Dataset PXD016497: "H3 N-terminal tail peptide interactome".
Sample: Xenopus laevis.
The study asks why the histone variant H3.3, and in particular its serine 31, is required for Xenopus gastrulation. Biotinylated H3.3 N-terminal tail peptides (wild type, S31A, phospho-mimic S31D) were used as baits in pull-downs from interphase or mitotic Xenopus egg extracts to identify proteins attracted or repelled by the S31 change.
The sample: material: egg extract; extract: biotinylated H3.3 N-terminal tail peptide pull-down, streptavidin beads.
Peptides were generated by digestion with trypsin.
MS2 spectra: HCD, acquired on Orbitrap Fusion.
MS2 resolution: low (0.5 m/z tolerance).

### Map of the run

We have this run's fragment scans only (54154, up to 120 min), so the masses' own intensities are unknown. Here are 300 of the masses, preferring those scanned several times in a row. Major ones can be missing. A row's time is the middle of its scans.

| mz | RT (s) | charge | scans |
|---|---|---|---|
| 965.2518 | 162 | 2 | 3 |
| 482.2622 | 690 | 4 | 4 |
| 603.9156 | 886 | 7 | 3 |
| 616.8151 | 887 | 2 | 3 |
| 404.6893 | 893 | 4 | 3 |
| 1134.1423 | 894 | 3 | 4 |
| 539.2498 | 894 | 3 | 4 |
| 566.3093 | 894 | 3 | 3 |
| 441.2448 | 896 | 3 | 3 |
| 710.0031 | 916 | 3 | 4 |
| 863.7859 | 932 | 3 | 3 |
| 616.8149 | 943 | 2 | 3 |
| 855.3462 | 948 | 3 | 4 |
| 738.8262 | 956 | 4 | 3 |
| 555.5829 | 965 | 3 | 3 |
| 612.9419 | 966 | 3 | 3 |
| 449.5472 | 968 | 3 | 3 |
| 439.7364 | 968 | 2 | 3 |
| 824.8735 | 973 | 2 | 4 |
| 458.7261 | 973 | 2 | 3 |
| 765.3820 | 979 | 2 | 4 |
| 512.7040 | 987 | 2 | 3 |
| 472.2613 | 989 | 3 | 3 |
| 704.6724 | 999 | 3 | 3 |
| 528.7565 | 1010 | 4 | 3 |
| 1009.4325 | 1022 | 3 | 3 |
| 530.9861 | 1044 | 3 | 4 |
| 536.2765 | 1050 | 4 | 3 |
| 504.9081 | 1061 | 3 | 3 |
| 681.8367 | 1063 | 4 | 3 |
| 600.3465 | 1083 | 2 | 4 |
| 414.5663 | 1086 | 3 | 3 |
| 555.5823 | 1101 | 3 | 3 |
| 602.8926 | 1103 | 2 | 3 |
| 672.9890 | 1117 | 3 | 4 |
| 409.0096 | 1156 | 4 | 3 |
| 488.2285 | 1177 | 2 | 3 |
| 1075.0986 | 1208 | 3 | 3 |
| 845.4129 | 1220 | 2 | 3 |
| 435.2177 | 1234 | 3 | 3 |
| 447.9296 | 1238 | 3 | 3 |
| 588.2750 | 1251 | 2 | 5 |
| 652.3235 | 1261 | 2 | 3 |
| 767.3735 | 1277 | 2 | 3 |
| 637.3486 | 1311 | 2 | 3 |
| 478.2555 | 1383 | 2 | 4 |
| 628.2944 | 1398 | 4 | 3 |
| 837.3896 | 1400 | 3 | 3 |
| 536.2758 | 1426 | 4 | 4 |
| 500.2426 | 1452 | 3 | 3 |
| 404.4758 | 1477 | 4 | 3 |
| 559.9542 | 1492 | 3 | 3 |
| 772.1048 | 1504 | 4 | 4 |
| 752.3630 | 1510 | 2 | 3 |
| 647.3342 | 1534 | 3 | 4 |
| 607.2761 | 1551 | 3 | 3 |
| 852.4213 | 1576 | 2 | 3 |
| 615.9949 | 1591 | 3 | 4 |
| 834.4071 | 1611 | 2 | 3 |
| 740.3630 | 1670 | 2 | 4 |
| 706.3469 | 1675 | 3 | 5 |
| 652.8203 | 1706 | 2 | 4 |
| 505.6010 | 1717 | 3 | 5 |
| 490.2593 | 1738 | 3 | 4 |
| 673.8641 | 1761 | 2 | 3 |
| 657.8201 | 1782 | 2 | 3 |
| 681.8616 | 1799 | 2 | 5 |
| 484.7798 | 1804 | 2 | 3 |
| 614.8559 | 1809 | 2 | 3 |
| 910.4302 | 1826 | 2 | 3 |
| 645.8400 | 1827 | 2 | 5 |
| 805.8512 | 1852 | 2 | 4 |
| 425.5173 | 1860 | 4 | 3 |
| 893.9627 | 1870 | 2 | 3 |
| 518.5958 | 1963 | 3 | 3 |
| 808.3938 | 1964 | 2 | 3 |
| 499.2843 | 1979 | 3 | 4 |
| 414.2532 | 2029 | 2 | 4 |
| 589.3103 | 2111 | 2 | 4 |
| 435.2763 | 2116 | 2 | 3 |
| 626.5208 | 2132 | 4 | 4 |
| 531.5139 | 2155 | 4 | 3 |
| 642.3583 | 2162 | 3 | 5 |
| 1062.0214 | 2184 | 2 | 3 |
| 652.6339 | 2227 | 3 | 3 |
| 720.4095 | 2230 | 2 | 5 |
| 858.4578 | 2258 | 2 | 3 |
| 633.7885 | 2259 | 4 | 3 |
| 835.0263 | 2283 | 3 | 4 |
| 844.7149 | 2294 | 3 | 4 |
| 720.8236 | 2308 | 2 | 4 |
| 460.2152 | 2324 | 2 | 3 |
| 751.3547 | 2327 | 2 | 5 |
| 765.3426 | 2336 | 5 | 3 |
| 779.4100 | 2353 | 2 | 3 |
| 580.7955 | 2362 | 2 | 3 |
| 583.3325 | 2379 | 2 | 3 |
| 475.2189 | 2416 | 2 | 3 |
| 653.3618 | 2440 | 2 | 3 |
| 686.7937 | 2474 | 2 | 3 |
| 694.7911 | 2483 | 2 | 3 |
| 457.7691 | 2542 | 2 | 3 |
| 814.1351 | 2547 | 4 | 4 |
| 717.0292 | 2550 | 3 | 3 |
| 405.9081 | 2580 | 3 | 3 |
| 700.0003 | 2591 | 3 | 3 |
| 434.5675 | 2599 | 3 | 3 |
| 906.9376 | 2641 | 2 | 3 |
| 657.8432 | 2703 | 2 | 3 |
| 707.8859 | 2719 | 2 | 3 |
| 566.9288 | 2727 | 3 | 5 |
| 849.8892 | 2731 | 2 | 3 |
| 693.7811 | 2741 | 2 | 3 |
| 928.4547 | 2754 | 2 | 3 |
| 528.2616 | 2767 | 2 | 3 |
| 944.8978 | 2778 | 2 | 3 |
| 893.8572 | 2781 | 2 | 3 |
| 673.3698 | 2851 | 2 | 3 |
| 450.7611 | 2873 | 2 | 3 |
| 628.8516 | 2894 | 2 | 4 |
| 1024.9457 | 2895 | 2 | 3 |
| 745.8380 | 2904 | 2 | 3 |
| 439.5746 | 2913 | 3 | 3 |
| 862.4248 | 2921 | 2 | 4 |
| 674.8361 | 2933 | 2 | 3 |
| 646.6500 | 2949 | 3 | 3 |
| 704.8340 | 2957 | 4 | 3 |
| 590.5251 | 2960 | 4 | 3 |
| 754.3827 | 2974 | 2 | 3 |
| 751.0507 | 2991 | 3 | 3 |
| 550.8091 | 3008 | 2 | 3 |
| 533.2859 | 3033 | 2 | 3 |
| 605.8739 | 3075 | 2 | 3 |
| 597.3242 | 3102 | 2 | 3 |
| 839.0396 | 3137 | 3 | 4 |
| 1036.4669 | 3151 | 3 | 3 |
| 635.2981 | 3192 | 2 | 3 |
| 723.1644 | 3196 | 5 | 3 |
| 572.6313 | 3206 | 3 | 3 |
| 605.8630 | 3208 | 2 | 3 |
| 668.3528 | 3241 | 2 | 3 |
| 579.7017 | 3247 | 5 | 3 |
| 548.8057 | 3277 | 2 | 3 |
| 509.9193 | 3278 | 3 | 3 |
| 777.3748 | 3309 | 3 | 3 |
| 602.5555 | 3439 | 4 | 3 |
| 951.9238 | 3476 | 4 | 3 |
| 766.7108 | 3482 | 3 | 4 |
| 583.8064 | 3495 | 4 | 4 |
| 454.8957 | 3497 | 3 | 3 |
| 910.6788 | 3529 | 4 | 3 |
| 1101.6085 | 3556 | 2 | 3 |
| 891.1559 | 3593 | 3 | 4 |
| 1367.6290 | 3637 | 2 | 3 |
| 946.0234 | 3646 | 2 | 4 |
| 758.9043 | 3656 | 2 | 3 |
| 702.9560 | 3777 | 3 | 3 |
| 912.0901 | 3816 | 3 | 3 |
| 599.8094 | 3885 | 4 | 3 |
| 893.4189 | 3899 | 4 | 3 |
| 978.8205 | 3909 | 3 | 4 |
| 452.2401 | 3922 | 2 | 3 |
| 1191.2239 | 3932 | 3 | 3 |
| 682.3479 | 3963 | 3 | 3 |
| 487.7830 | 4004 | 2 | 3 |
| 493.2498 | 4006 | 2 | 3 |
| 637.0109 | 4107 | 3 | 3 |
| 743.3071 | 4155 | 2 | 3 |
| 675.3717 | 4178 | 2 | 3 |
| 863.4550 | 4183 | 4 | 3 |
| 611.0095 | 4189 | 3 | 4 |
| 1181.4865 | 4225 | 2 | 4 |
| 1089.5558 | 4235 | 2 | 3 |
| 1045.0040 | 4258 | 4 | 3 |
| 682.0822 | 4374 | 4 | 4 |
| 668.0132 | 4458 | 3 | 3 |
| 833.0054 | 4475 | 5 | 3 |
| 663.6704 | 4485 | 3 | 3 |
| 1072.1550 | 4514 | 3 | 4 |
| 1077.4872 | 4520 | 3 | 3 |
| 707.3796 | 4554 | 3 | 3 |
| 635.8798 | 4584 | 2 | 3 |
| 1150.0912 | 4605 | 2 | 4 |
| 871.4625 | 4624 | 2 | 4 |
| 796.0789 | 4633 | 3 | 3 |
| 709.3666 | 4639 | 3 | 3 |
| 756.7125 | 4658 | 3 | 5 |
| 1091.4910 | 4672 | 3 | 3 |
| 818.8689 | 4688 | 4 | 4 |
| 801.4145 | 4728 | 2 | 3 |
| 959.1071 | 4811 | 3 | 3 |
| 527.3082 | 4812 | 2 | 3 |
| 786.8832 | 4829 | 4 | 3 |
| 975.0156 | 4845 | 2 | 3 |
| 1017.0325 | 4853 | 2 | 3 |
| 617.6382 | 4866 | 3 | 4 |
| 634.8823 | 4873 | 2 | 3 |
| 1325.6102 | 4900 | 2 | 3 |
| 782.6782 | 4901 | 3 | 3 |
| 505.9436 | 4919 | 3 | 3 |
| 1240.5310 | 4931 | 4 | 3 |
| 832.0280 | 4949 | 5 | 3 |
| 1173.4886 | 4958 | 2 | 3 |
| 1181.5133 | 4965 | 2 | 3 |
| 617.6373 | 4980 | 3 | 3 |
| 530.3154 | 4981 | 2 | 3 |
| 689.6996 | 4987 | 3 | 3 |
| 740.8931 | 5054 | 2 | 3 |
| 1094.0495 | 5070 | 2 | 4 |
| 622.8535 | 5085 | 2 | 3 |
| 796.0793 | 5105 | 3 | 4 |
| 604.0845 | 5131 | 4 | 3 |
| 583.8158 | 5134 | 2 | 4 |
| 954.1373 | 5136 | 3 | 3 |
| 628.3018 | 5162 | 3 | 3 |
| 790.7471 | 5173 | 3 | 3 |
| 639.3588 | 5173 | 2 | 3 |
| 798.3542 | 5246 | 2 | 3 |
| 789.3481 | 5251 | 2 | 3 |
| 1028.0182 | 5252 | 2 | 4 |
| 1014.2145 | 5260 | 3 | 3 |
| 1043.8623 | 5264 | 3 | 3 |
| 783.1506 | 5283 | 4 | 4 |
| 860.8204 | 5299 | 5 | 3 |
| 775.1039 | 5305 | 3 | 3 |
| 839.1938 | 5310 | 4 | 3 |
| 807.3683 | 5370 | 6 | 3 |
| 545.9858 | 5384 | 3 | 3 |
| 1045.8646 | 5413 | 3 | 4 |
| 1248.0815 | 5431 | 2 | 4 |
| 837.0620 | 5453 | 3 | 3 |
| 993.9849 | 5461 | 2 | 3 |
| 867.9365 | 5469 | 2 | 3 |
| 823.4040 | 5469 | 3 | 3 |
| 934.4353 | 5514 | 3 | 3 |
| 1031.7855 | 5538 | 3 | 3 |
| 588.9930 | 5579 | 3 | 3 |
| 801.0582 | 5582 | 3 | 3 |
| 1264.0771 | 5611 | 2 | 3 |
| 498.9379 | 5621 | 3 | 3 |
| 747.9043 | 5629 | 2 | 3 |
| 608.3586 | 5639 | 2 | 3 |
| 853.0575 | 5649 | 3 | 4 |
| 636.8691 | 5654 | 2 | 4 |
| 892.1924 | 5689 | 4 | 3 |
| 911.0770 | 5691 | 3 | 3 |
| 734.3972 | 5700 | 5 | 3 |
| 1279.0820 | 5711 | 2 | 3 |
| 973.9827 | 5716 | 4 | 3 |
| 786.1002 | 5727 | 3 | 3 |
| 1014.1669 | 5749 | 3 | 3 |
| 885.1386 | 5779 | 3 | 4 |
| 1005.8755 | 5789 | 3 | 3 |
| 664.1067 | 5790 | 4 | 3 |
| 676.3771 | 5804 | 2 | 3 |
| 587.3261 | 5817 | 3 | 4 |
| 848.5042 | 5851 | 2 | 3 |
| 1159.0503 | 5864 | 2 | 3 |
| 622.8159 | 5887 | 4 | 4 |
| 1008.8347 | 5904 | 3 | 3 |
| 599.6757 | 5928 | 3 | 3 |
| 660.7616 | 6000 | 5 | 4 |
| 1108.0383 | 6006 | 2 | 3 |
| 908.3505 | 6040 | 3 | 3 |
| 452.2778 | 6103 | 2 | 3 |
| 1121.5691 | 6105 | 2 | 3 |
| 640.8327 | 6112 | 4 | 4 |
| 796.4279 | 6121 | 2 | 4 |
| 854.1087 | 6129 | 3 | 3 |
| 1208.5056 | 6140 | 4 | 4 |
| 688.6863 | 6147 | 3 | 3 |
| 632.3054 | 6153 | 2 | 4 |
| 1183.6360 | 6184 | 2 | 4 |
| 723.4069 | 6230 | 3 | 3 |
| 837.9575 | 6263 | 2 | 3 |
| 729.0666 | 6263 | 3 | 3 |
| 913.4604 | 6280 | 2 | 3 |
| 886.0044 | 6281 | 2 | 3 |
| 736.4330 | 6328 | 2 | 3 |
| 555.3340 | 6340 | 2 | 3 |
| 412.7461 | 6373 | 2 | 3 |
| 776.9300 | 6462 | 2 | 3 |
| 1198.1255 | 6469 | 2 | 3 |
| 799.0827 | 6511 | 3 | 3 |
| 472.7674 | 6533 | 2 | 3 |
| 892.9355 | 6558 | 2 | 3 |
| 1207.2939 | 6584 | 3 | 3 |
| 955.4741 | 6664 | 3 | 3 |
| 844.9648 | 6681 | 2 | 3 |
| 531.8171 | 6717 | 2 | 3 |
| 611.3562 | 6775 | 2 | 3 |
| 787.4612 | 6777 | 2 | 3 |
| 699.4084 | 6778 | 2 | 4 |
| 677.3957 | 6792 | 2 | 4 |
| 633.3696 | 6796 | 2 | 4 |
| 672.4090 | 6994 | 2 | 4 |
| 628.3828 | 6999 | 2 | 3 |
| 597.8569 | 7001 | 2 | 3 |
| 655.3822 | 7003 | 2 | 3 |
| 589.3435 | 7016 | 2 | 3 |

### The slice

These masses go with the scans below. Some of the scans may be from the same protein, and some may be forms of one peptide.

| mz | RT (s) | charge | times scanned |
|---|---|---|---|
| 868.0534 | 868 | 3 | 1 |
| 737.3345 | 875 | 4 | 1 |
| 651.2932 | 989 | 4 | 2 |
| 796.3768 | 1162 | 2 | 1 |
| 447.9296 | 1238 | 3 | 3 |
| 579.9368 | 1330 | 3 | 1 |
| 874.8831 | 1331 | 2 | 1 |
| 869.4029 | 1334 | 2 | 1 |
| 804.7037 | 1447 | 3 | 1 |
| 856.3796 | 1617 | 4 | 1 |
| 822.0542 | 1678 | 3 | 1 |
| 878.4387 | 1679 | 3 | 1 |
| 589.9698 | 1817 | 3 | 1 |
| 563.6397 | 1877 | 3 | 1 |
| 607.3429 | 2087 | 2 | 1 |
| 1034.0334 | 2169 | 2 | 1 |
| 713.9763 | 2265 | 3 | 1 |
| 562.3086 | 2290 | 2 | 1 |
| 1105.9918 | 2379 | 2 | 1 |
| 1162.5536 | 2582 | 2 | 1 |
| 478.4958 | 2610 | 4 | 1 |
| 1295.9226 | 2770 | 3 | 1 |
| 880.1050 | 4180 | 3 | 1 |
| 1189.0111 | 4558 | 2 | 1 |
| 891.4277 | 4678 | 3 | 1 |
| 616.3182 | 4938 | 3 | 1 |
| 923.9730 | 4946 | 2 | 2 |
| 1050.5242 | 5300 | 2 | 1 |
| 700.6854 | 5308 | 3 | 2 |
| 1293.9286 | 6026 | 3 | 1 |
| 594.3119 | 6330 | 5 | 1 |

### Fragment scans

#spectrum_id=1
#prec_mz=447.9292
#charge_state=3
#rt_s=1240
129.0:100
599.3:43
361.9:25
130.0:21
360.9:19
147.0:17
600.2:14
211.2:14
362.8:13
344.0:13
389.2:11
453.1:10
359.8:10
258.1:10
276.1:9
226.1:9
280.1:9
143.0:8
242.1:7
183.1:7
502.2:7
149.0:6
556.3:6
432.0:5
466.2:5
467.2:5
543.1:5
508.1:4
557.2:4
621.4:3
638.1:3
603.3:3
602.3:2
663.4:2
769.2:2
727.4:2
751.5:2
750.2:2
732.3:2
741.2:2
Peak assignments: y2+ = 276.1; y3+ = 389.2; y4+ = 502.2; y5+ = 599.3; y9++ = 543.1; b2++ = 129.0; b4++ or y2-H2O+ = 258.1; y5+ isotope = 600.2
Top hit: KKEELDPILTR
Posterior probability: 0.98
Other candidates: n/a
From: Pre-mRNA-splicing factor CWC22 homolog (cwc22, Q52KN9)

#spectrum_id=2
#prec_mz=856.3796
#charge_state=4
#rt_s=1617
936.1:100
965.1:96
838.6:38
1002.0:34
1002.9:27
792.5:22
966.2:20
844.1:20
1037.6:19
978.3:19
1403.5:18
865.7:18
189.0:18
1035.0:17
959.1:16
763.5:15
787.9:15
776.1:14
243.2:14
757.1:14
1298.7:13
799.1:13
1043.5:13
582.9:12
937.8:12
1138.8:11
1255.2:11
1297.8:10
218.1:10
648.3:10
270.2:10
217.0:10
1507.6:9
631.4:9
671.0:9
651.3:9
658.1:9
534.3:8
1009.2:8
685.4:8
Peak assignments: y2+ = 218.1; y8+ = 838.6; y21++ = 1138.8; y26++ = 1403.5; y26+++ = 936.1; y27+++ = 965.1; b2+ = 217.0; b15++ = 787.9; b3-H2O+ = 270.2; a2+ or y4++ = 189.0
Top hit: DTANQSPDSTEVAEERAHTDTAEKMDSEASAK via the M+1 peak
Posterior probability: 0.90
Other candidates: n/a
From: Nuclear autoantigenic sperm protein (XELAEV_18023070mg, A0A974D3F5)

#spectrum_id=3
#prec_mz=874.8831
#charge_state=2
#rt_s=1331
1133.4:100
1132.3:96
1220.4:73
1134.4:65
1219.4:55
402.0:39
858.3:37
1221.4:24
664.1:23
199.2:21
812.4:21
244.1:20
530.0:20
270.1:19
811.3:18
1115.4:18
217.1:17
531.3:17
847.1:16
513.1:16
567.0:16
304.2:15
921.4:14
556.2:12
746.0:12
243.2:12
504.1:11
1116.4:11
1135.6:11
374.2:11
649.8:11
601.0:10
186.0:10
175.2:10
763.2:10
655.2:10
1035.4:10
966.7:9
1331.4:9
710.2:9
Peak assignments: y1+ = 175.2; y2+ = 304.2; y4+ = 504.1; y9+ = 1035.4; y10+ = 1132.3; y10++ = 567.0; y11+ = 1219.4; b2+ = 217.1; b4+ = 402.0; b5+ = 530.0; y10-NH3+ = 1115.4; b3-H2O+ = 270.1; b5-NH3+ = 513.1; b8-H2O+ = 811.3; y10-NH3+ isotope = 1116.4
Top hit: DTANQSPDSTEVAEER
Posterior probability: 0.99
Other candidates: n/a
From: Nuclear autoantigenic sperm protein (XELAEV_18023070mg, A0A974D3F5)

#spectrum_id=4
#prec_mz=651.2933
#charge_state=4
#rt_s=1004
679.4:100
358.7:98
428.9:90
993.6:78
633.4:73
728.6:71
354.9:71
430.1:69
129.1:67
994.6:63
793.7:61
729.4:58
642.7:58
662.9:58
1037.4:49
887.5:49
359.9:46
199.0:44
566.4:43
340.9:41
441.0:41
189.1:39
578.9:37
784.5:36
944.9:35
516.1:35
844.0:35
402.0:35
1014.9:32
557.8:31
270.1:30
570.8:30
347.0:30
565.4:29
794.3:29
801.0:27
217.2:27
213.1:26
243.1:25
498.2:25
Relative to scan 3, this peptide measures about 853.39 Da heavier. Recurring here: that scan's b2+ and b4+. Shifted by that mass, divided by the ion's charge: that scan's y10++ to 993.6 (y18++ here).
Peak assignments: y3+ = 347.0; y12++ = 679.4; y14++ = 793.7; y15++ = 844.0; y16++ = 887.5; y17++ = 944.9; y18++ = 993.6; y18+++ = 662.9; y19++ = 1037.4; b2+ = 217.2; b4+ = 402.0; y1-H2O+ = 129.1; a2+ = 189.1
Top hit: DTANQSPDSTEVAEERAHTDTAEK
Posterior probability: 0.99
Other candidates: n/a
From: Nuclear autoantigenic sperm protein (XELAEV_18023070mg, A0A974D3F5)

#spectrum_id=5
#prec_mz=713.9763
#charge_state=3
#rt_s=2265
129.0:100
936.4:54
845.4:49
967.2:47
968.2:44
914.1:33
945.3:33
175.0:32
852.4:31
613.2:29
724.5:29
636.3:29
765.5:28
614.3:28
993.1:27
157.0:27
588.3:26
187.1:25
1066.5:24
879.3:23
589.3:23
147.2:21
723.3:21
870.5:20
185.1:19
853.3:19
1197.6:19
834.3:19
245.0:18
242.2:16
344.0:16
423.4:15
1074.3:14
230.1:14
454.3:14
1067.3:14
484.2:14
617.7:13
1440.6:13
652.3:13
Peak assignments: y1+ = 175.0; y5+ = 636.3; y6+ = 723.3; y7+ = 852.4; y8+ = 967.2; y8++ = 484.2; y9+ = 1066.5; y16++ = 914.1; b2+ = 185.1; b9+ = 945.3; b10+ = 1074.3; y7-H2O+ = 834.3; a2+ or y1-H2O+ = 157.0; y7+ isotope = 853.3; y9+ isotope = 1067.3
Top hit: SPEGQAMDEEVDESGEFKR
Posterior probability: 0.99
Other candidates: n/a
From: LOC100037176 protein (LOC100037176, A2VD69)

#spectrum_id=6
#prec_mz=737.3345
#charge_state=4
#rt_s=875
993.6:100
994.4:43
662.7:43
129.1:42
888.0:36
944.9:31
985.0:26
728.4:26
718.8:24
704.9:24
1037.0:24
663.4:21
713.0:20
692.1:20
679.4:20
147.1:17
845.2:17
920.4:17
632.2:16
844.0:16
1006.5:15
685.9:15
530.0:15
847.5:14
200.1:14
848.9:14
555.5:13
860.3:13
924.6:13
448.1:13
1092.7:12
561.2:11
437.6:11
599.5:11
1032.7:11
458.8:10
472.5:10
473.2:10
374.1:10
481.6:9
Relative to scan 4, this peptide measures about 344.16 Da heavier. Recurring here: scan 4's y12++, y15++, y17++, y18++, y18+++ and y19++. Shifted by that mass: scan 4's b2+ to 561.2 (b5+ here).
Peak assignments: y1+ = 147.1; y4+ = 448.1; y12++ = 679.4; y15++ = 844.0; y17++ = 944.9; y18++ = 993.6; y18+++ = 662.7; y19++ = 1037.0; b5+ = 561.2; b6+ = 632.2; b8++ = 437.6; b9++ = 481.6; b10++ = 530.0; y1-H2O+ = 129.1
Top hit: DTKDTANQSPDSTEVAEERAHTDTAEK
Posterior probability: 0.90
Other candidates: n/a
From: Nuclear autoantigenic sperm protein (XELAEV_18023070mg, A0A974D3F5)

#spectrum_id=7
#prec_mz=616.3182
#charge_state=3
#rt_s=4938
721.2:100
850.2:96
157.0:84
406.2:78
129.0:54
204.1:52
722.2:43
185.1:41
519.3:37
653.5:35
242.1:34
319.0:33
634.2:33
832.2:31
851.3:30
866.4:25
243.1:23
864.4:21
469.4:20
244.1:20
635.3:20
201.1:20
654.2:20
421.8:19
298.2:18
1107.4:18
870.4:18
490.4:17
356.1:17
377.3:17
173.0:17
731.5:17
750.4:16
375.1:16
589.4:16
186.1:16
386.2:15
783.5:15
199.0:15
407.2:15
Peak assignments: y2+ = 204.1; y3+ = 319.0; y4+ = 406.2; y5+ = 519.3; y6+ = 634.2; y7+ = 721.2; y8+ = 850.2; y11+ = 1107.4; y16++ = 832.2; b2+ = 185.1; b3+ = 298.2; b6+ = 653.5; y1-H2O+ = 129.0; b9-H2O+ = 866.4; b10-H2O++ = 490.4; a2+ = 157.0; y4+ isotope = 407.2; y7+ isotope = 722.2; y8+ isotope = 851.3
Top hit: AILQNLSGSLESDISDGK
Posterior probability: 0.99
Other candidates: n/a
From: LOC100037176 protein (LOC100037176, A2VD69)

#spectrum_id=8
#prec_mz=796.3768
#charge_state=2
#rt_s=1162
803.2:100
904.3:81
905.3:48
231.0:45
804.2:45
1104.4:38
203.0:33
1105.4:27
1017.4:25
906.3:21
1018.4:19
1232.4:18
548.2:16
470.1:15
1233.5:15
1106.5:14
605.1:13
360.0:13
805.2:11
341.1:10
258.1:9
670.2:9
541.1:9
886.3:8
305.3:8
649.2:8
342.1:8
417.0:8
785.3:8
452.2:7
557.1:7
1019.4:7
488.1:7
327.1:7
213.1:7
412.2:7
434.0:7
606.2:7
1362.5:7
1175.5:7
Peak assignments: y3+ = 305.3; y4+ = 434.0; y5+ = 548.2; y6+ = 605.1; y8+ = 803.2; y9+ = 904.3; y10+ = 1017.4; y11+ = 1104.4; y12+ = 1175.5; y13+ = 1232.4; b2+ = 231.0; b3+ = 360.0; b4+ = 417.0; b5+ = 488.1; b9+ = 886.3; y8-H2O+ = 785.3; b2-H2O+ = 213.1; b5-H2O+ = 470.1; b6-H2O+ = 557.1; b7-H2O+ = 670.2; a2+ = 203.0; y6+ isotope = 606.2; y8+ isotope = 804.2; y9+ isotope = 905.3; y10+ isotope = 1018.4; y11+ isotope = 1105.4; y13+ isotope = 1233.5
Top hit: TEEGASITPTGNEASK
Posterior probability: 0.99
Other candidates: n/a
From: Nuclear autoantigenic sperm protein (XELAEV_18023070mg, A0A974D3F5)

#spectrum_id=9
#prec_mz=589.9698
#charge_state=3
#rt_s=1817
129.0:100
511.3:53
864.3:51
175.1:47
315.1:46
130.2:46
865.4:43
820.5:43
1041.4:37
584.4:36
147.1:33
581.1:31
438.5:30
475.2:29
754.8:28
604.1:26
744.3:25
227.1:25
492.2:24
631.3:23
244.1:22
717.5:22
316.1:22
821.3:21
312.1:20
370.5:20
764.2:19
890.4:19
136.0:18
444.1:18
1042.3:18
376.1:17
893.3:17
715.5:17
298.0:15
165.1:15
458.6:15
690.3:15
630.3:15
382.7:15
Peak assignments: y1+ = 147.1; y5+ = 631.3; y6+ = 744.3; y14++ = 820.5; b7+ = 764.2; b7++ = 382.7; b8+ = 893.3; b13++ = 754.8; y1-H2O+ = 129.0; b3-H2O+ = 315.1; y7++ or b8-H2O++ = 438.5; precursor-H2O+++ = 584.4
Top hit: KGFSQESEMLKDQIK
Posterior probability: 0.99
Other candidates: n/a
From: LOC100037176 protein (LOC100037176, A2VD69)

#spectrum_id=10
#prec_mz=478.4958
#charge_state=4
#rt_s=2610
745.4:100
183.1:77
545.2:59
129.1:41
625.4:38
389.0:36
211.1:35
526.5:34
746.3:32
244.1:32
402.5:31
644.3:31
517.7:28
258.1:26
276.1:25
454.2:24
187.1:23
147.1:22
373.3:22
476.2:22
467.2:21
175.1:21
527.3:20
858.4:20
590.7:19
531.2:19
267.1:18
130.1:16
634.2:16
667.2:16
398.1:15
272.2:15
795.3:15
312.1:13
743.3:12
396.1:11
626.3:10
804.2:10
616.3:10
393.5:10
Peak assignments: y1+ = 147.1; y2+ = 276.1; y3+ = 389.0; y5+ = 545.2; y6+ = 644.3; b2+ = 267.1; b3+ = 396.1; b4+ = 467.2; b6+ = 667.2; b7+ = 804.2; b7++ = 402.5; b8++ = 476.2; b9++ = 526.5; b10++ = 590.7; b11++ = 634.2; y1-H2O+ = 129.1; y2-H2O+ = 258.1; b9-H2O++ = 517.7; b11-H2O++ = 625.4
Top hit: HEEAISHFTQSVGVIEK
Posterior probability: 0.99
Other candidates: n/a
From: Nuclear autoantigenic sperm protein (XELAEV_18023070mg, A0A974D3F5)

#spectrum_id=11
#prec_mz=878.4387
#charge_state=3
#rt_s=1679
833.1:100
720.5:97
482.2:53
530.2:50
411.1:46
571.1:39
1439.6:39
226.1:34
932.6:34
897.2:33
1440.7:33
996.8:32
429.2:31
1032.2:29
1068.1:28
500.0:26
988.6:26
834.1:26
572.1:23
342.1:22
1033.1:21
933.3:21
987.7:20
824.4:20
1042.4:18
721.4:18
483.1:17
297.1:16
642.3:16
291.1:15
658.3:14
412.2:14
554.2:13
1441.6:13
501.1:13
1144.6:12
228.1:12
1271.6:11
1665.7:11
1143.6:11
Peak assignments: y3+ = 291.1; y6+ = 530.2; y7+ = 658.3; y12+ = 1042.4; y13+ = 1143.6; y14+ = 1271.6; y16+ = 1439.6; y16++ = 720.5; y18++ = 833.1; y20++ = 897.2; y21++ = 932.6; y22++ = 996.8; y23++ = 1032.2; b2+ = 228.1; b3+ = 342.1; b4+ = 429.2; b5+ = 500.0; b6+ = 571.1; b7+ = 642.3; b22++ = 988.6; b4-H2O+ = 411.1; b5-H2O+ = 482.2; b6-NH3+ = 554.2; b4-H2O+ isotope = 412.2; y16+ isotope = 1440.7
Top hit: (+42.01)-ANNSAAAQAGAPQPAQTGGGVNKPAASGK
Posterior probability: 0.99
Other candidates: n/a
From: Pre-mRNA-splicing factor 38B isoform X1 (prpf38b.L, A0A1L8GNB4)

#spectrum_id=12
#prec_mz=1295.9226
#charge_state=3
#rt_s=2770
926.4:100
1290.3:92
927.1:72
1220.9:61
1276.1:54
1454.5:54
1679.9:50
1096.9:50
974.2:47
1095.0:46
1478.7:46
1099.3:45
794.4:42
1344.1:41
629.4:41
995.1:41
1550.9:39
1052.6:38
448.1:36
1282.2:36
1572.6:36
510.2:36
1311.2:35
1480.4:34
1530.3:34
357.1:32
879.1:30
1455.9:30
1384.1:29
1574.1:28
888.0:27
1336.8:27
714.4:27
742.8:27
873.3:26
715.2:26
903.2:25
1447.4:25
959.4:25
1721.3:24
Peak assignments: y4+ = 448.1; y18++ = 926.4; y29++ = 1478.7; y31++ = 1572.6; y33++ = 1679.9; b6+ = 629.4; b29++ = 1454.5; b5-H2O+ = 510.2; a7+ = 714.4; a10+ = 959.4; y24++ or y36+++ = 1220.9; precursor-H2O+++ = 1290.3
Top hit: PEETATLSTGTEKTEDTATAPSTSADKADGMDIDTEAK
Posterior probability: 0.60
Other candidates: none of these (confidence 0.40)
From: Nuclear autoantigenic sperm protein (XELAEV_18023070mg, A0A974D3F5), if the peptide is right

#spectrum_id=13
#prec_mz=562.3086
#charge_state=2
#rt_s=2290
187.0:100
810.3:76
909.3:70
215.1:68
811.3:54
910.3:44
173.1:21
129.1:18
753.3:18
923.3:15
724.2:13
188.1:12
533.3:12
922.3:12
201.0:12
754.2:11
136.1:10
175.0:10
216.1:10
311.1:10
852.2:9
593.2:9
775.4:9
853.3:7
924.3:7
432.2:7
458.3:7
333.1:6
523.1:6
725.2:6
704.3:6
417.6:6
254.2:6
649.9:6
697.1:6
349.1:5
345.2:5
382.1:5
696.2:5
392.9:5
Peak assignments: y1+ = 175.0; y3+ = 333.1; y4+ = 432.2; y5+ = 533.3; y6+ = 696.2; y6++ = 349.1; y7+ = 753.3; y8+ = 810.3; y9+ = 909.3; b2+ = 215.1; a2+ = 187.0; Imm-Y = 136.1; y7+ isotope = 754.2; y9+ isotope = 910.3
Top hit: TLVGGYTVTGR
Posterior probability: 0.99
Other candidates: n/a
From: LOC100037176 protein (LOC100037176, A2VD69)

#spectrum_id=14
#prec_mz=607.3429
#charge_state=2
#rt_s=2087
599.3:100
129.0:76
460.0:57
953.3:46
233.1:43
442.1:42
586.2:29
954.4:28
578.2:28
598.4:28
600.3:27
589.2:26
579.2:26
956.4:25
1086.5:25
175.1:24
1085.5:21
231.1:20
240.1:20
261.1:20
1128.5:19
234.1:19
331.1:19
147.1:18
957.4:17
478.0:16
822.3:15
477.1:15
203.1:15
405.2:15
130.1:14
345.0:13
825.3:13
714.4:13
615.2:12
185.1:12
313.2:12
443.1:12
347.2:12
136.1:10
Peak assignments: y1+ = 175.1; y5+ = 599.3; y6+ = 714.4; y8+ = 956.4; y9+ = 1085.5; b5+ = 615.2; b7+ = 825.3; b2-H2O+ = 240.1; precursor-H2O++ = 598.4; y5+ isotope = 600.3; y8+ isotope = 957.4
Top hit: KEELDPILTR
Posterior probability: 0.99
Other candidates: n/a
From: Pre-mRNA-splicing factor CWC22 homolog (cwc22, Q52KN9)

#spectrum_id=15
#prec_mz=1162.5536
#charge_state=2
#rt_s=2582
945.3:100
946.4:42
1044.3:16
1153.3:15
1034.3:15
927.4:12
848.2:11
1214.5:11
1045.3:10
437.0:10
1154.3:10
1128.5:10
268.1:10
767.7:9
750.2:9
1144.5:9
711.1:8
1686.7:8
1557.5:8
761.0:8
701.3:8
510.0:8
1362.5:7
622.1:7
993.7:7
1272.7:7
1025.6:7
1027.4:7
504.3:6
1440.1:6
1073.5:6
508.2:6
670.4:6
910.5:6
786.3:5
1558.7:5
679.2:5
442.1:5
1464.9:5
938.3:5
Peak assignments: y4+ = 504.3; y7+ = 848.2; y8+ = 945.3; y9+ = 1044.3; y11+ = 1214.5; y15+ = 1557.5; y21++ = 1034.3; b10+ = 938.3; y9-NH3+ = 1027.4; b4-NH3+ = 437.0; b5-NH3+ = 508.2; b6-NH3+ = 622.1; b7-NH3+ = 679.2; b8-NH3+ = 750.2; b15-NH3+ = 1362.5; y8+ isotope = 946.4; y9+ isotope = 1045.3
Top hit: QEPVANGAGNGDAVVPTNEEVEK
Posterior probability: 0.90
Other candidates: n/a
From: Nuclear autoantigenic sperm protein (XELAEV_18023070mg, A0A974D3F5)

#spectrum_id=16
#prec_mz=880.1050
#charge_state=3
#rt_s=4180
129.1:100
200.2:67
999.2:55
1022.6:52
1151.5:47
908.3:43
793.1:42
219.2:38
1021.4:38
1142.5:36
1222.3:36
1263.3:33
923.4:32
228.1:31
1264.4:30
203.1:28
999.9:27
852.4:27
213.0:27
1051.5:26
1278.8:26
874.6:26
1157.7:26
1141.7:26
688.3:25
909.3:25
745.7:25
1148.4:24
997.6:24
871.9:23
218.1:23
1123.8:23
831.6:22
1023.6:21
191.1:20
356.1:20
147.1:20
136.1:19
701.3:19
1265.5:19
Peak assignments: y1+ = 147.1; y2+ = 218.1; y8+ = 908.3; y9+ = 1021.4; y13++ = 745.7; y20++ = 1142.5; b2+ = 228.1; b3+ = 356.1; b10+ = 1148.4; b12++ = 688.3; b16++ = 923.4; b22+++ = 831.6; y1-H2O+ = 129.1; a2+ or y2-H2O+ = 200.2; Imm-Y = 136.1; y8+ isotope = 909.3
Top hit: NLQGAKEDYEKVLELDANNFEAK
Posterior probability: 0.90
Other candidates: n/a
From: RNA polymerase II-associated protein 3 (rpap3, Q6NU95)

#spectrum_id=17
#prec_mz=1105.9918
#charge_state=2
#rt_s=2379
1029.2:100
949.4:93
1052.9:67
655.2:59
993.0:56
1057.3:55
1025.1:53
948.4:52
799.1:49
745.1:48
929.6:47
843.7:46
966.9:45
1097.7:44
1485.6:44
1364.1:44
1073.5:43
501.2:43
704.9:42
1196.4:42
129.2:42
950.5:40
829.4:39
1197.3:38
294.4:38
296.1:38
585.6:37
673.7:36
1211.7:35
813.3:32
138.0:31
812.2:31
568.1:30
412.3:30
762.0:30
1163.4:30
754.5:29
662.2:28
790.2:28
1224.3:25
Peak assignments: y2+ = 294.4; y13+ = 1485.6; y17++ = 949.4; b4+ = 412.3; y1-H2O+ = 129.2
Top hit: VKSPEGQAMDEEVDESGEFK
Posterior probability: 0.60
Other candidates: none of these (confidence 0.40)
From: LOC100037176 protein (LOC100037176, A2VD69), if the peptide is right

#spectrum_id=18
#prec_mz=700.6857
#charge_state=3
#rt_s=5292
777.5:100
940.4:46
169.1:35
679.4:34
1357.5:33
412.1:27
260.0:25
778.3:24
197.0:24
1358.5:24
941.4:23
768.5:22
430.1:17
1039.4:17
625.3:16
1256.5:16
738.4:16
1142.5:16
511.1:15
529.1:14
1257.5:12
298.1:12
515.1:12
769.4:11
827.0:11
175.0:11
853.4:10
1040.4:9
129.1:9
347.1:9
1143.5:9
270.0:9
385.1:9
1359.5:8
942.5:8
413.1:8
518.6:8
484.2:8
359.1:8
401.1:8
Peak assignments: y1+ = 175.0; y3+ = 401.1; y5+ = 625.3; y6+ = 738.4; y7+ = 853.4; y8+ = 940.4; y9+ = 1039.4; y10+ = 1142.5; y11+ = 1256.5; y12+ = 1357.5; y12++ = 679.4; y14++ = 777.5; y14+++ = 518.6; y15++ = 827.0; b3+ = 260.0; b4+ = 347.1; y14-H2O++ = 768.5; b5-H2O+ = 430.1; b6-H2O+ = 529.1; y2-H2O+ or y4++ = 270.0; y8+ isotope = 941.4; y9+ isotope = 1040.4; y10+ isotope = 1143.5; y11+ isotope = 1257.5; y12+ isotope = 1358.5
Top hit: SGDSTVPVTNCVSDISHLIR
Posterior probability: 0.99
Other candidates: n/a
From: Nuclear autoantigenic sperm protein (XELAEV_18023070mg, A0A974D3F5)

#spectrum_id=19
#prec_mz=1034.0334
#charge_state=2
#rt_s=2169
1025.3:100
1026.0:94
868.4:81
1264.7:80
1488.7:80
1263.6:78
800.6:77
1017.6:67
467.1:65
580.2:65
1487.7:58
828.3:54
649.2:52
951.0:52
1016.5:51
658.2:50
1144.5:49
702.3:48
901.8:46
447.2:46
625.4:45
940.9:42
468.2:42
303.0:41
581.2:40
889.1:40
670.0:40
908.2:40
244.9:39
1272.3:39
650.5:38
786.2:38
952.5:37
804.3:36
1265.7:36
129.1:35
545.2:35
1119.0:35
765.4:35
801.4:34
Compared with scan 10, this peptide measures about 156.10 Da heavier. Recurring here: that scan's b4+ and b7+. Shifted by that mass: that scan's y1+ to 303.0 (y2+ here), y3+ to 545.2 (y4+ here).
Peak assignments: y2+ = 303.0; y4+ = 545.2; y11+ = 1263.6; y13+ = 1487.7; b4+ = 467.1; b5+ = 580.2; b7+ = 804.3; b6-H2O+ = 649.2; b7-H2O+ = 786.2; precursor-H2O++ = 1025.3
Top hit: HEEAISHFTQSVGVIEKR
Posterior probability: 0.90
Other candidates: n/a
From: Nuclear autoantigenic sperm protein (XELAEV_18023070mg, A0A974D3F5)

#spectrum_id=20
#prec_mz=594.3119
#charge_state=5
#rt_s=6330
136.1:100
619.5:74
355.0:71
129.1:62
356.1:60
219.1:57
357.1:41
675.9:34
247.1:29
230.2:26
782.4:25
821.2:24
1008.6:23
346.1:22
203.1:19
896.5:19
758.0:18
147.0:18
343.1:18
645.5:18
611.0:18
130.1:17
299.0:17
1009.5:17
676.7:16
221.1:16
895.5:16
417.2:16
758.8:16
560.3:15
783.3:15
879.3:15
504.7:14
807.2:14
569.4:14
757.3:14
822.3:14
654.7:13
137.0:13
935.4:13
Peak assignments: y1+ = 147.0; y3+ = 346.1; y4+ = 417.2; y8+ = 895.5; y9+ = 1008.6; y11++ = 619.5; y12++ = 675.9; y13++ = 757.3; b2+ = 247.1; y1-H2O+ = 129.1; a2+ = 219.1; y7+ or b7+ = 782.4; Imm-Y = 136.1; y9+ isotope = 1009.5
Top hit: VFMGLSFKDENGEYLTQLIHDLAAKK
Posterior probability: 0.99
Other candidates: n/a
From: LOC100037176 protein (LOC100037176, A2VD69)

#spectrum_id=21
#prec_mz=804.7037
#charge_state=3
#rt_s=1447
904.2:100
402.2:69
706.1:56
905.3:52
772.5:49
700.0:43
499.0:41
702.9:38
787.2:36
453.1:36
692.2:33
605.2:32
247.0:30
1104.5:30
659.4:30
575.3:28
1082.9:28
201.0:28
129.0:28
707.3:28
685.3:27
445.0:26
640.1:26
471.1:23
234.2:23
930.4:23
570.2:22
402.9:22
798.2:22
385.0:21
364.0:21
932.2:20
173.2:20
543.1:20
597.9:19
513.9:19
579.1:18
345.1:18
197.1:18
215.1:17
Peak assignments: y2+ = 234.2; y6+ = 605.2; y8++ = 402.2; y9++ = 453.1; y11+ = 1104.5; y18+++ = 597.9; y22++ = 1082.9; b2+ = 247.0; b7+ = 692.2; b19++ = 932.2; y1-H2O+ = 129.0; y19-H2O++ = 930.4; b4-H2O+ = 445.0; y9+ or b18++ = 904.2
Top hit: MDSEASAKTEEGASITPTGNEASK via the M+1 peak
Posterior probability: 0.90
Other candidates: n/a
From: Nuclear autoantigenic sperm protein (XELAEV_18023070mg, A0A974D3F5)

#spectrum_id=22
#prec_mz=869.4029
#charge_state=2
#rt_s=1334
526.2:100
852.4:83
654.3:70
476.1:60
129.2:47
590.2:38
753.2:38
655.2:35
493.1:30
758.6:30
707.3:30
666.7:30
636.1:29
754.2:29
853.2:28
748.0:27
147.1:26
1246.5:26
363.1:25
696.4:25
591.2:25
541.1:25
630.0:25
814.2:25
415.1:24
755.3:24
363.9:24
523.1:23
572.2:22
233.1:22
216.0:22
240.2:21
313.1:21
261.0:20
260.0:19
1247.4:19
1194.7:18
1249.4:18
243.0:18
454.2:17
Peak assignments: y1+ = 147.1; y3+ = 363.1; b2+ = 243.0; b7+ = 814.2; b11+ = 1246.5; y1-H2O+ = 129.2; y5-NH3+ = 590.2; b5-NH3+ = 526.2; b11+ isotope = 1247.4
Top hit: LESVNRDVSMDESEK
Posterior probability: 0.90
Other candidates: n/a
From: Nuclear autoantigenic sperm protein (XELAEV_18023070mg, A0A974D3F5)

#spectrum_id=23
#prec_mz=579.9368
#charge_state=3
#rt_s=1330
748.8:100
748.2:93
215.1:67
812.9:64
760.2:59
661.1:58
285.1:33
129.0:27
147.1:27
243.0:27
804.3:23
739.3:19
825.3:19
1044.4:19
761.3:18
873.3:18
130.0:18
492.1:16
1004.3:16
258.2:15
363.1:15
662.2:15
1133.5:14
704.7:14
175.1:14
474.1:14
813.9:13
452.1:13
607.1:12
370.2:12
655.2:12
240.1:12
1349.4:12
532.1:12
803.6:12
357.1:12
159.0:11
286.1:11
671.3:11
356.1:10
Same neutral mass as scan 22, in a different charge state and at about the same time. Shared peaks include scan 22's b2+, y1+ and y3+.
Peak assignments: y1+ = 147.1; y3+ = 363.1; y4+ = 492.1; y5+ = 607.1; y7+ = 825.3; y11++ = 655.2; y12++ = 704.7; y13++ = 748.8; y14++ = 812.9; b2+ = 243.0; y1-H2O+ = 129.0; y2-H2O+ = 258.2; y4-H2O+ = 474.1; y13-H2O++ = 739.3; a2+ = 215.1; a6+ = 671.3
Top hit: LESVNRDVSMDESEK
Posterior probability: 0.99
Other candidates: n/a
From: Nuclear autoantigenic sperm protein (XELAEV_18023070mg, A0A974D3F5)

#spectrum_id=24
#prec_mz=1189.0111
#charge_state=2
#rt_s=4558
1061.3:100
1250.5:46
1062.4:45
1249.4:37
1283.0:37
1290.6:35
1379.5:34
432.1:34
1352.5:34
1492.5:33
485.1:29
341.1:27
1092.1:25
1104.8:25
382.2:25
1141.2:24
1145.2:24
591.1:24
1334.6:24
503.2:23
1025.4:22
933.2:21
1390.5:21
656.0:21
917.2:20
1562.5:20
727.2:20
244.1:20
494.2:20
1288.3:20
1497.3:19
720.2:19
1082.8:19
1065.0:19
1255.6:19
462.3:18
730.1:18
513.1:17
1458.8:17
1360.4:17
Peak assignments: y4+ = 462.3; y5+ = 591.1; y6+ = 720.2; y9+ = 1061.3; y11+ = 1249.4; y14+ = 1562.5; b4+ = 432.1; y12-H2O+ = 1360.4; b5-H2O+ = 513.1; a5+ = 503.2; y9+ isotope = 1062.4
Top hit: MENGVLGNALEGMPEDEEEGEK
Posterior probability: 0.90
Other candidates: n/a
From: Nuclear autoantigenic sperm protein (XELAEV_18023070mg, A0A974D3F5)

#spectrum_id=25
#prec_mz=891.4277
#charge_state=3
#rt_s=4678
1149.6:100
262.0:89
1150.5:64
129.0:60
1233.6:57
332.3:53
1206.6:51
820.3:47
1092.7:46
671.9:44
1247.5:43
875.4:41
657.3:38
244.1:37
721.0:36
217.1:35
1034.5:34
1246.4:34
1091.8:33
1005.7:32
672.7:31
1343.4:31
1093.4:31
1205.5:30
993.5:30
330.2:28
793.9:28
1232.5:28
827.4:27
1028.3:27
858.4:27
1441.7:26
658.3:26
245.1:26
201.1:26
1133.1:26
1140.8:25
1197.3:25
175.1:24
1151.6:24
Peak assignments: y3+ = 332.3; y6+ = 657.3; y7+ = 820.3; y9+ = 1034.5; y11+ = 1246.4; y12+ = 1343.4; y13++ = 721.0; y20++ = 1091.8; y22++ = 1206.6; b2+ = 262.0; b11+ = 1232.5; y1-H2O+ = 129.0; b2-H2O+ = 244.1; y21-H2O++ or y21-NH3++ = 1140.8; y21++ or y10+ = 1149.6; y22-H2O++ or y22-NH3++ = 1197.3
Top hit: FNLDGTAERPMPPPDVDYPLDGQK
Posterior probability: 0.90
Other candidates: n/a
From: Actin-related protein 10 (XELAEV_18041117mg, A0A974H563)

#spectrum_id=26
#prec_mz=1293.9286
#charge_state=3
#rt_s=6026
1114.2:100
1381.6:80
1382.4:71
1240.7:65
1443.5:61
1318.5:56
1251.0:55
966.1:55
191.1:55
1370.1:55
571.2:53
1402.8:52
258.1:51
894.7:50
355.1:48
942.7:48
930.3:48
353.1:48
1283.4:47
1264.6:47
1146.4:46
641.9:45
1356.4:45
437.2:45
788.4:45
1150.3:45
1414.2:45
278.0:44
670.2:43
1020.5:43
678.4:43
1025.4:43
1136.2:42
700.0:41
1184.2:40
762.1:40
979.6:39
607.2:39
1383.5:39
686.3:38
Peak assignments: none made
Top hit: unassigned

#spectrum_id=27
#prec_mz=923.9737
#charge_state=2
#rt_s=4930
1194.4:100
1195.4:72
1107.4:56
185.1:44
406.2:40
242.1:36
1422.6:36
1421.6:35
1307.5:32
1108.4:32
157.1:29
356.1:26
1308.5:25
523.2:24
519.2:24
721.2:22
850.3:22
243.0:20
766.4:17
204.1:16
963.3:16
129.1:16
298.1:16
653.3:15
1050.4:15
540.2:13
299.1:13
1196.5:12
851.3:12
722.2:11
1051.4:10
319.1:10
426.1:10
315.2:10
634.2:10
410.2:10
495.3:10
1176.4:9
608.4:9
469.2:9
The same neutral mass as scan 7, at another charge and at about the same time. The peaks in common include that scan's y2+, y3+, y4+, y5+, y6+, y7+, y8+ and y11+.
Peak assignments: y2+ = 204.1; y3+ = 319.1; y4+ = 406.2; y5+ = 519.2; y6+ = 634.2; y7+ = 721.2; y8+ = 850.3; y9+ = 963.3; y10+ = 1050.4; y11+ = 1107.4; y12+ = 1194.4; y13+ = 1307.5; y14+ = 1421.6; b2+ = 185.1; b3+ = 298.1; b4+ = 426.1; b5+ = 540.2; b6+ = 653.3; y1-H2O+ = 129.1; y12-H2O+ = 1176.4; y15-H2O++ = 766.4; b5-NH3+ = 523.2; a2+ = 157.1; y7+ isotope = 722.2; y8+ isotope = 851.3; y10+ isotope = 1051.4; y11+ isotope = 1108.4; y12+ isotope = 1195.4; y13+ isotope = 1308.5; y14+ isotope = 1422.6
Top hit: AILQNLSGSLESDISDGK
Posterior probability: 0.99
Other candidates: n/a
From: LOC100037176 protein (LOC100037176, A2VD69)

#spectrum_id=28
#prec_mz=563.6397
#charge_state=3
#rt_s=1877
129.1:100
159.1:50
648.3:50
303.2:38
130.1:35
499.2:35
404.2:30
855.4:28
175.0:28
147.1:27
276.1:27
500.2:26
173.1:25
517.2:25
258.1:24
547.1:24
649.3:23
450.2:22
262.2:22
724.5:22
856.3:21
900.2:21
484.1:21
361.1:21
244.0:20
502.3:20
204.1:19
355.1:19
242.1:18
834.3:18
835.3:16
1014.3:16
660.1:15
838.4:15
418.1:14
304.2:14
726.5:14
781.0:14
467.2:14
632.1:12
Peak assignments: y1+ = 147.1; y2+ = 276.1; y3+ = 404.2; y4+ = 517.2; y5+ = 648.3; y6+ = 834.3; y6++ = 418.1; y11++ = 724.5; y12++ = 781.0; b2+ = 242.1; b4+ = 484.1; b7+ = 855.4; y1-H2O+ = 129.1; y2-H2O+ = 258.1; b4-NH3+ = 467.2; Imm-W = 159.1; y5+ isotope = 649.3
Top hit: KIIEQNEWMIKEK
Posterior probability: 0.99
Other candidates: n/a
From: LOC100037176 protein (LOC100037176, A2VD69)

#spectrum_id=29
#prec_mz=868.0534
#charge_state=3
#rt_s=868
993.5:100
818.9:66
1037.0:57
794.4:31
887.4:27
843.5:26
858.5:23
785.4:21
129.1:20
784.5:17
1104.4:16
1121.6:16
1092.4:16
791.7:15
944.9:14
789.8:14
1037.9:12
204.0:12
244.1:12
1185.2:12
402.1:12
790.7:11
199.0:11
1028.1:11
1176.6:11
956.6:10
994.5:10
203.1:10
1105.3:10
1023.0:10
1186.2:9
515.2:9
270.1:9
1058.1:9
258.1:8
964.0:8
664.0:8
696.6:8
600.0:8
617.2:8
The same neutral mass as scan 4, at another charge, but 2 min earlier. Recurring here: scan 4's b4+, y16++, y17++, y18++ and y19++.
Peak assignments: y16++ = 887.4; y17++ = 944.9; y18++ = 993.5; y19++ = 1037.0; b4+ = 402.1; b6+ = 617.2; y1-H2O+ = 129.1; y2-H2O+ = 258.1; y19-H2O++ = 1028.1; b2-H2O+ = 199.0; b3-H2O+ = 270.1; b6-NH3+ = 600.0; y14-H2O++ or y7-NH3+ = 784.5
Top hit: DTANQSPDSTEVAEERAHTDTAEK
Posterior probability: 0.90
Other candidates: n/a
From: Nuclear autoantigenic sperm protein (XELAEV_18023070mg, A0A974D3F5)

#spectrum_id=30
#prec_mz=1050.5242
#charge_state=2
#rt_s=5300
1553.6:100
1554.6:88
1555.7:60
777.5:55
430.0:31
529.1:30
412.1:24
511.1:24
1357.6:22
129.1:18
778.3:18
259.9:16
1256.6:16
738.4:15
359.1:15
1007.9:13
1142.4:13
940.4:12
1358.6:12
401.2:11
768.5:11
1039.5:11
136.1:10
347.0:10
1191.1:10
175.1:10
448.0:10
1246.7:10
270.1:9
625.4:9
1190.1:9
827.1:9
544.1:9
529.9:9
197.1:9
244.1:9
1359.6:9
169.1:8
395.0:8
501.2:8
The same neutral mass as scan 18, in a different charge state and at about the same time. Shared peaks include scan 18's y3+, y5+, y6+, y8+, y9+, y11+, y12+ and y14++.
Peak assignments: y1+ = 175.1; y3+ = 401.2; y5+ = 625.4; y6+ = 738.4; y8+ = 940.4; y9+ = 1039.5; y11+ = 1256.6; y12+ = 1357.6; y14+ = 1553.6; y14++ = 777.5; b3+ = 259.9; b4+ = 347.0; b5+ = 448.0; y2-H2O+ = 270.1; y14-H2O++ = 768.5; b5-H2O+ = 430.0; b6-H2O+ = 529.1; y10+ or b12-H2O+ = 1142.4; b6-H2O+ isotope = 529.9; y12+ isotope = 1358.6; y14+ isotope = 1554.6
Top hit: SGDSTVPVTNCVSDISHLIR
Posterior probability: 0.99
Other candidates: n/a
From: Nuclear autoantigenic sperm protein (XELAEV_18023070mg, A0A974D3F5)

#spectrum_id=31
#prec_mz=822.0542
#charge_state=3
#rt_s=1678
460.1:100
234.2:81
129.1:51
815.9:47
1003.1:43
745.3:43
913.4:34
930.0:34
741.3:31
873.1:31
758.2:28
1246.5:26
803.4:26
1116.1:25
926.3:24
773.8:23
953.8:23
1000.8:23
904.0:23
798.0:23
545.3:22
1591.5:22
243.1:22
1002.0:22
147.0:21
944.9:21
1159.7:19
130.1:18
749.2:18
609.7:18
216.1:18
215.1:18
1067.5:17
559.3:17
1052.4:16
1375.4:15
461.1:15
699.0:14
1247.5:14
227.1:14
Relative to scan 22, this peptide measures about 726.35 Da heavier. Recurring here: that scan's b2+, b11+ and y1+.
Peak assignments: y1+ = 147.0; y2+ = 234.2; y4+ = 460.1; y5+ = 559.3; y7+ = 745.3; y8+ = 873.1; y11++ = 609.7; y20+++ = 741.3; b2+ = 243.1; b8+ = 913.4; b11+ = 1246.5; b12+ = 1375.4; b14+ = 1591.5; b17++ = 953.8; b18++ = 1003.1; b20++ = 1116.1; b21++ = 1159.7; y1-H2O+ = 129.1; y2-H2O+ = 216.1; a2+ or b4++ = 215.1; b17-NH3++ or b17-H2O++ = 944.9; precursor-H2O+++ = 815.9; y4+ isotope = 461.1; b11+ isotope = 1247.5
Top hit: LESVNRDVSMDESEKGEVPESK
Posterior probability: 0.99
Other candidates: n/a
From: Nuclear autoantigenic sperm protein (XELAEV_18023070mg, A0A974D3F5)

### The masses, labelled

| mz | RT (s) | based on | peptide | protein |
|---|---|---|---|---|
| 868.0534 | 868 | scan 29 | DTANQSPDSTEVAEERAHTDTAEK | Nuclear autoantigenic sperm protein (A0A974D3F5) |
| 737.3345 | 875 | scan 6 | DTKDTANQSPDSTEVAEERAHTDTAEK | Nuclear autoantigenic sperm protein (A0A974D3F5) |
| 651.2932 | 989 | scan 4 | DTANQSPDSTEVAEERAHTDTAEK | Nuclear autoantigenic sperm protein (A0A974D3F5) |
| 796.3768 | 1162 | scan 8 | TEEGASITPTGNEASK | Nuclear autoantigenic sperm protein (A0A974D3F5) |
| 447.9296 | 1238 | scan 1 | KKEELDPILTR | cwc22 |
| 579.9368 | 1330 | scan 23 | LESVNRDVSMDESEK | Nuclear autoantigenic sperm protein (A0A974D3F5) |
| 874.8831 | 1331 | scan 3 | DTANQSPDSTEVAEER | Nuclear autoantigenic sperm protein (A0A974D3F5) |
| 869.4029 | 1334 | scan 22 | LESVNRDVSMDESEK | Nuclear autoantigenic sperm protein (A0A974D3F5) |
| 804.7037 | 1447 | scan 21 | MDSEASAKTEEGASITPTGNEASK via the M+1 peak | Nuclear autoantigenic sperm protein (A0A974D3F5) |
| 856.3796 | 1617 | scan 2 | DTANQSPDSTEVAEERAHTDTAEKMDSEASAK via the M+1 peak | Nuclear autoantigenic sperm protein (A0A974D3F5) |
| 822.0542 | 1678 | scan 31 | LESVNRDVSMDESEKGEVPESK | Nuclear autoantigenic sperm protein (A0A974D3F5) |
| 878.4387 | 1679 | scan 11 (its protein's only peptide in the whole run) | (+42.01)-ANNSAAAQAGAPQPAQTGGGVNKPAASGK | prpf38b.L (rests on one peptide) |
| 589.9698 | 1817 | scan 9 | KGFSQESEMLKDQIK | LOC100037176 protein (A2VD69) |
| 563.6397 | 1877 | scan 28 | KIIEQNEWMIKEK | LOC100037176 protein (A2VD69) |
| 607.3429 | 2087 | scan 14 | KEELDPILTR | cwc22 |
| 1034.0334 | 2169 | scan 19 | HEEAISHFTQSVGVIEKR | Nuclear autoantigenic sperm protein (A0A974D3F5) |
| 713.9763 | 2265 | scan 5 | SPEGQAMDEEVDESGEFKR | LOC100037176 protein (A2VD69) |
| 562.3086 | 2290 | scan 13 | TLVGGYTVTGR | LOC100037176 protein (A2VD69) |
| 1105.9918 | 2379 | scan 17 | VKSPEGQAMDEEVDESGEFK (uncertain) | LOC100037176 protein (A2VD69), if the peptide is right |
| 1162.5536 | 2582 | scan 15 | QEPVANGAGNGDAVVPTNEEVEK | Nuclear autoantigenic sperm protein (A0A974D3F5) |
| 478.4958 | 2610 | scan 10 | HEEAISHFTQSVGVIEK | Nuclear autoantigenic sperm protein (A0A974D3F5) |
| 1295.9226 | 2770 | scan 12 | PEETATLSTGTEKTEDTATAPSTSADKADGMDIDTEAK (uncertain) | Nuclear autoantigenic sperm protein (A0A974D3F5), if the peptide is right |
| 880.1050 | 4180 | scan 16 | NLQGAKEDYEKVLELDANNFEAK | rpap3 |
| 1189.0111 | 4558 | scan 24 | MENGVLGNALEGMPEDEEEGEK | Nuclear autoantigenic sperm protein (A0A974D3F5) |
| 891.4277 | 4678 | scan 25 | FNLDGTAERPMPPPDVDYPLDGQK | Actin-related protein 10 (A0A974H563) |
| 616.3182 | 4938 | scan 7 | AILQNLSGSLESDISDGK | LOC100037176 protein (A2VD69) |
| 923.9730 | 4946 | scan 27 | AILQNLSGSLESDISDGK | LOC100037176 protein (A2VD69) |
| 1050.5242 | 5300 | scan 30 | SGDSTVPVTNCVSDISHLIR | Nuclear autoantigenic sperm protein (A0A974D3F5) |
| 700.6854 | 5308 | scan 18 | SGDSTVPVTNCVSDISHLIR | Nuclear autoantigenic sperm protein (A0A974D3F5) |
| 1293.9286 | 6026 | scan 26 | no label | - |
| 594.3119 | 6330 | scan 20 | VFMGLSFKDENGEYLTQLIHDLAAKK | LOC100037176 protein (A2VD69) |

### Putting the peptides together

- Scans 1 and 14: 2 peptides of Pre-mRNA-splicing factor CWC22 homolog (cwc22, Q52KN9). These scans cover residues 165-175 of its 803 residues.
- Scans 2, 3, 4, 6, 8, 10, 15, 18, 19, 21, 22, 23, 24, 29, 30 and 31: 13 peptides of Nuclear autoantigenic sperm protein (XELAEV_18023070mg, A0A974D3F5). These scans cover residues 96-117, 200-221, 248-298, 422-439, 514-533 and 554-576 of its 591 residues. Scan 12 may belong here too.
- Scans 5, 7, 9, 13, 20, 27 and 28: 6 peptides of LOC100037176 protein (LOC100037176, A2VD69). These scans cover residues 151-169, 278-288, 365-390, 407-424, 539-551 and 561-575 of its 611 residues. Scan 17 may belong here too.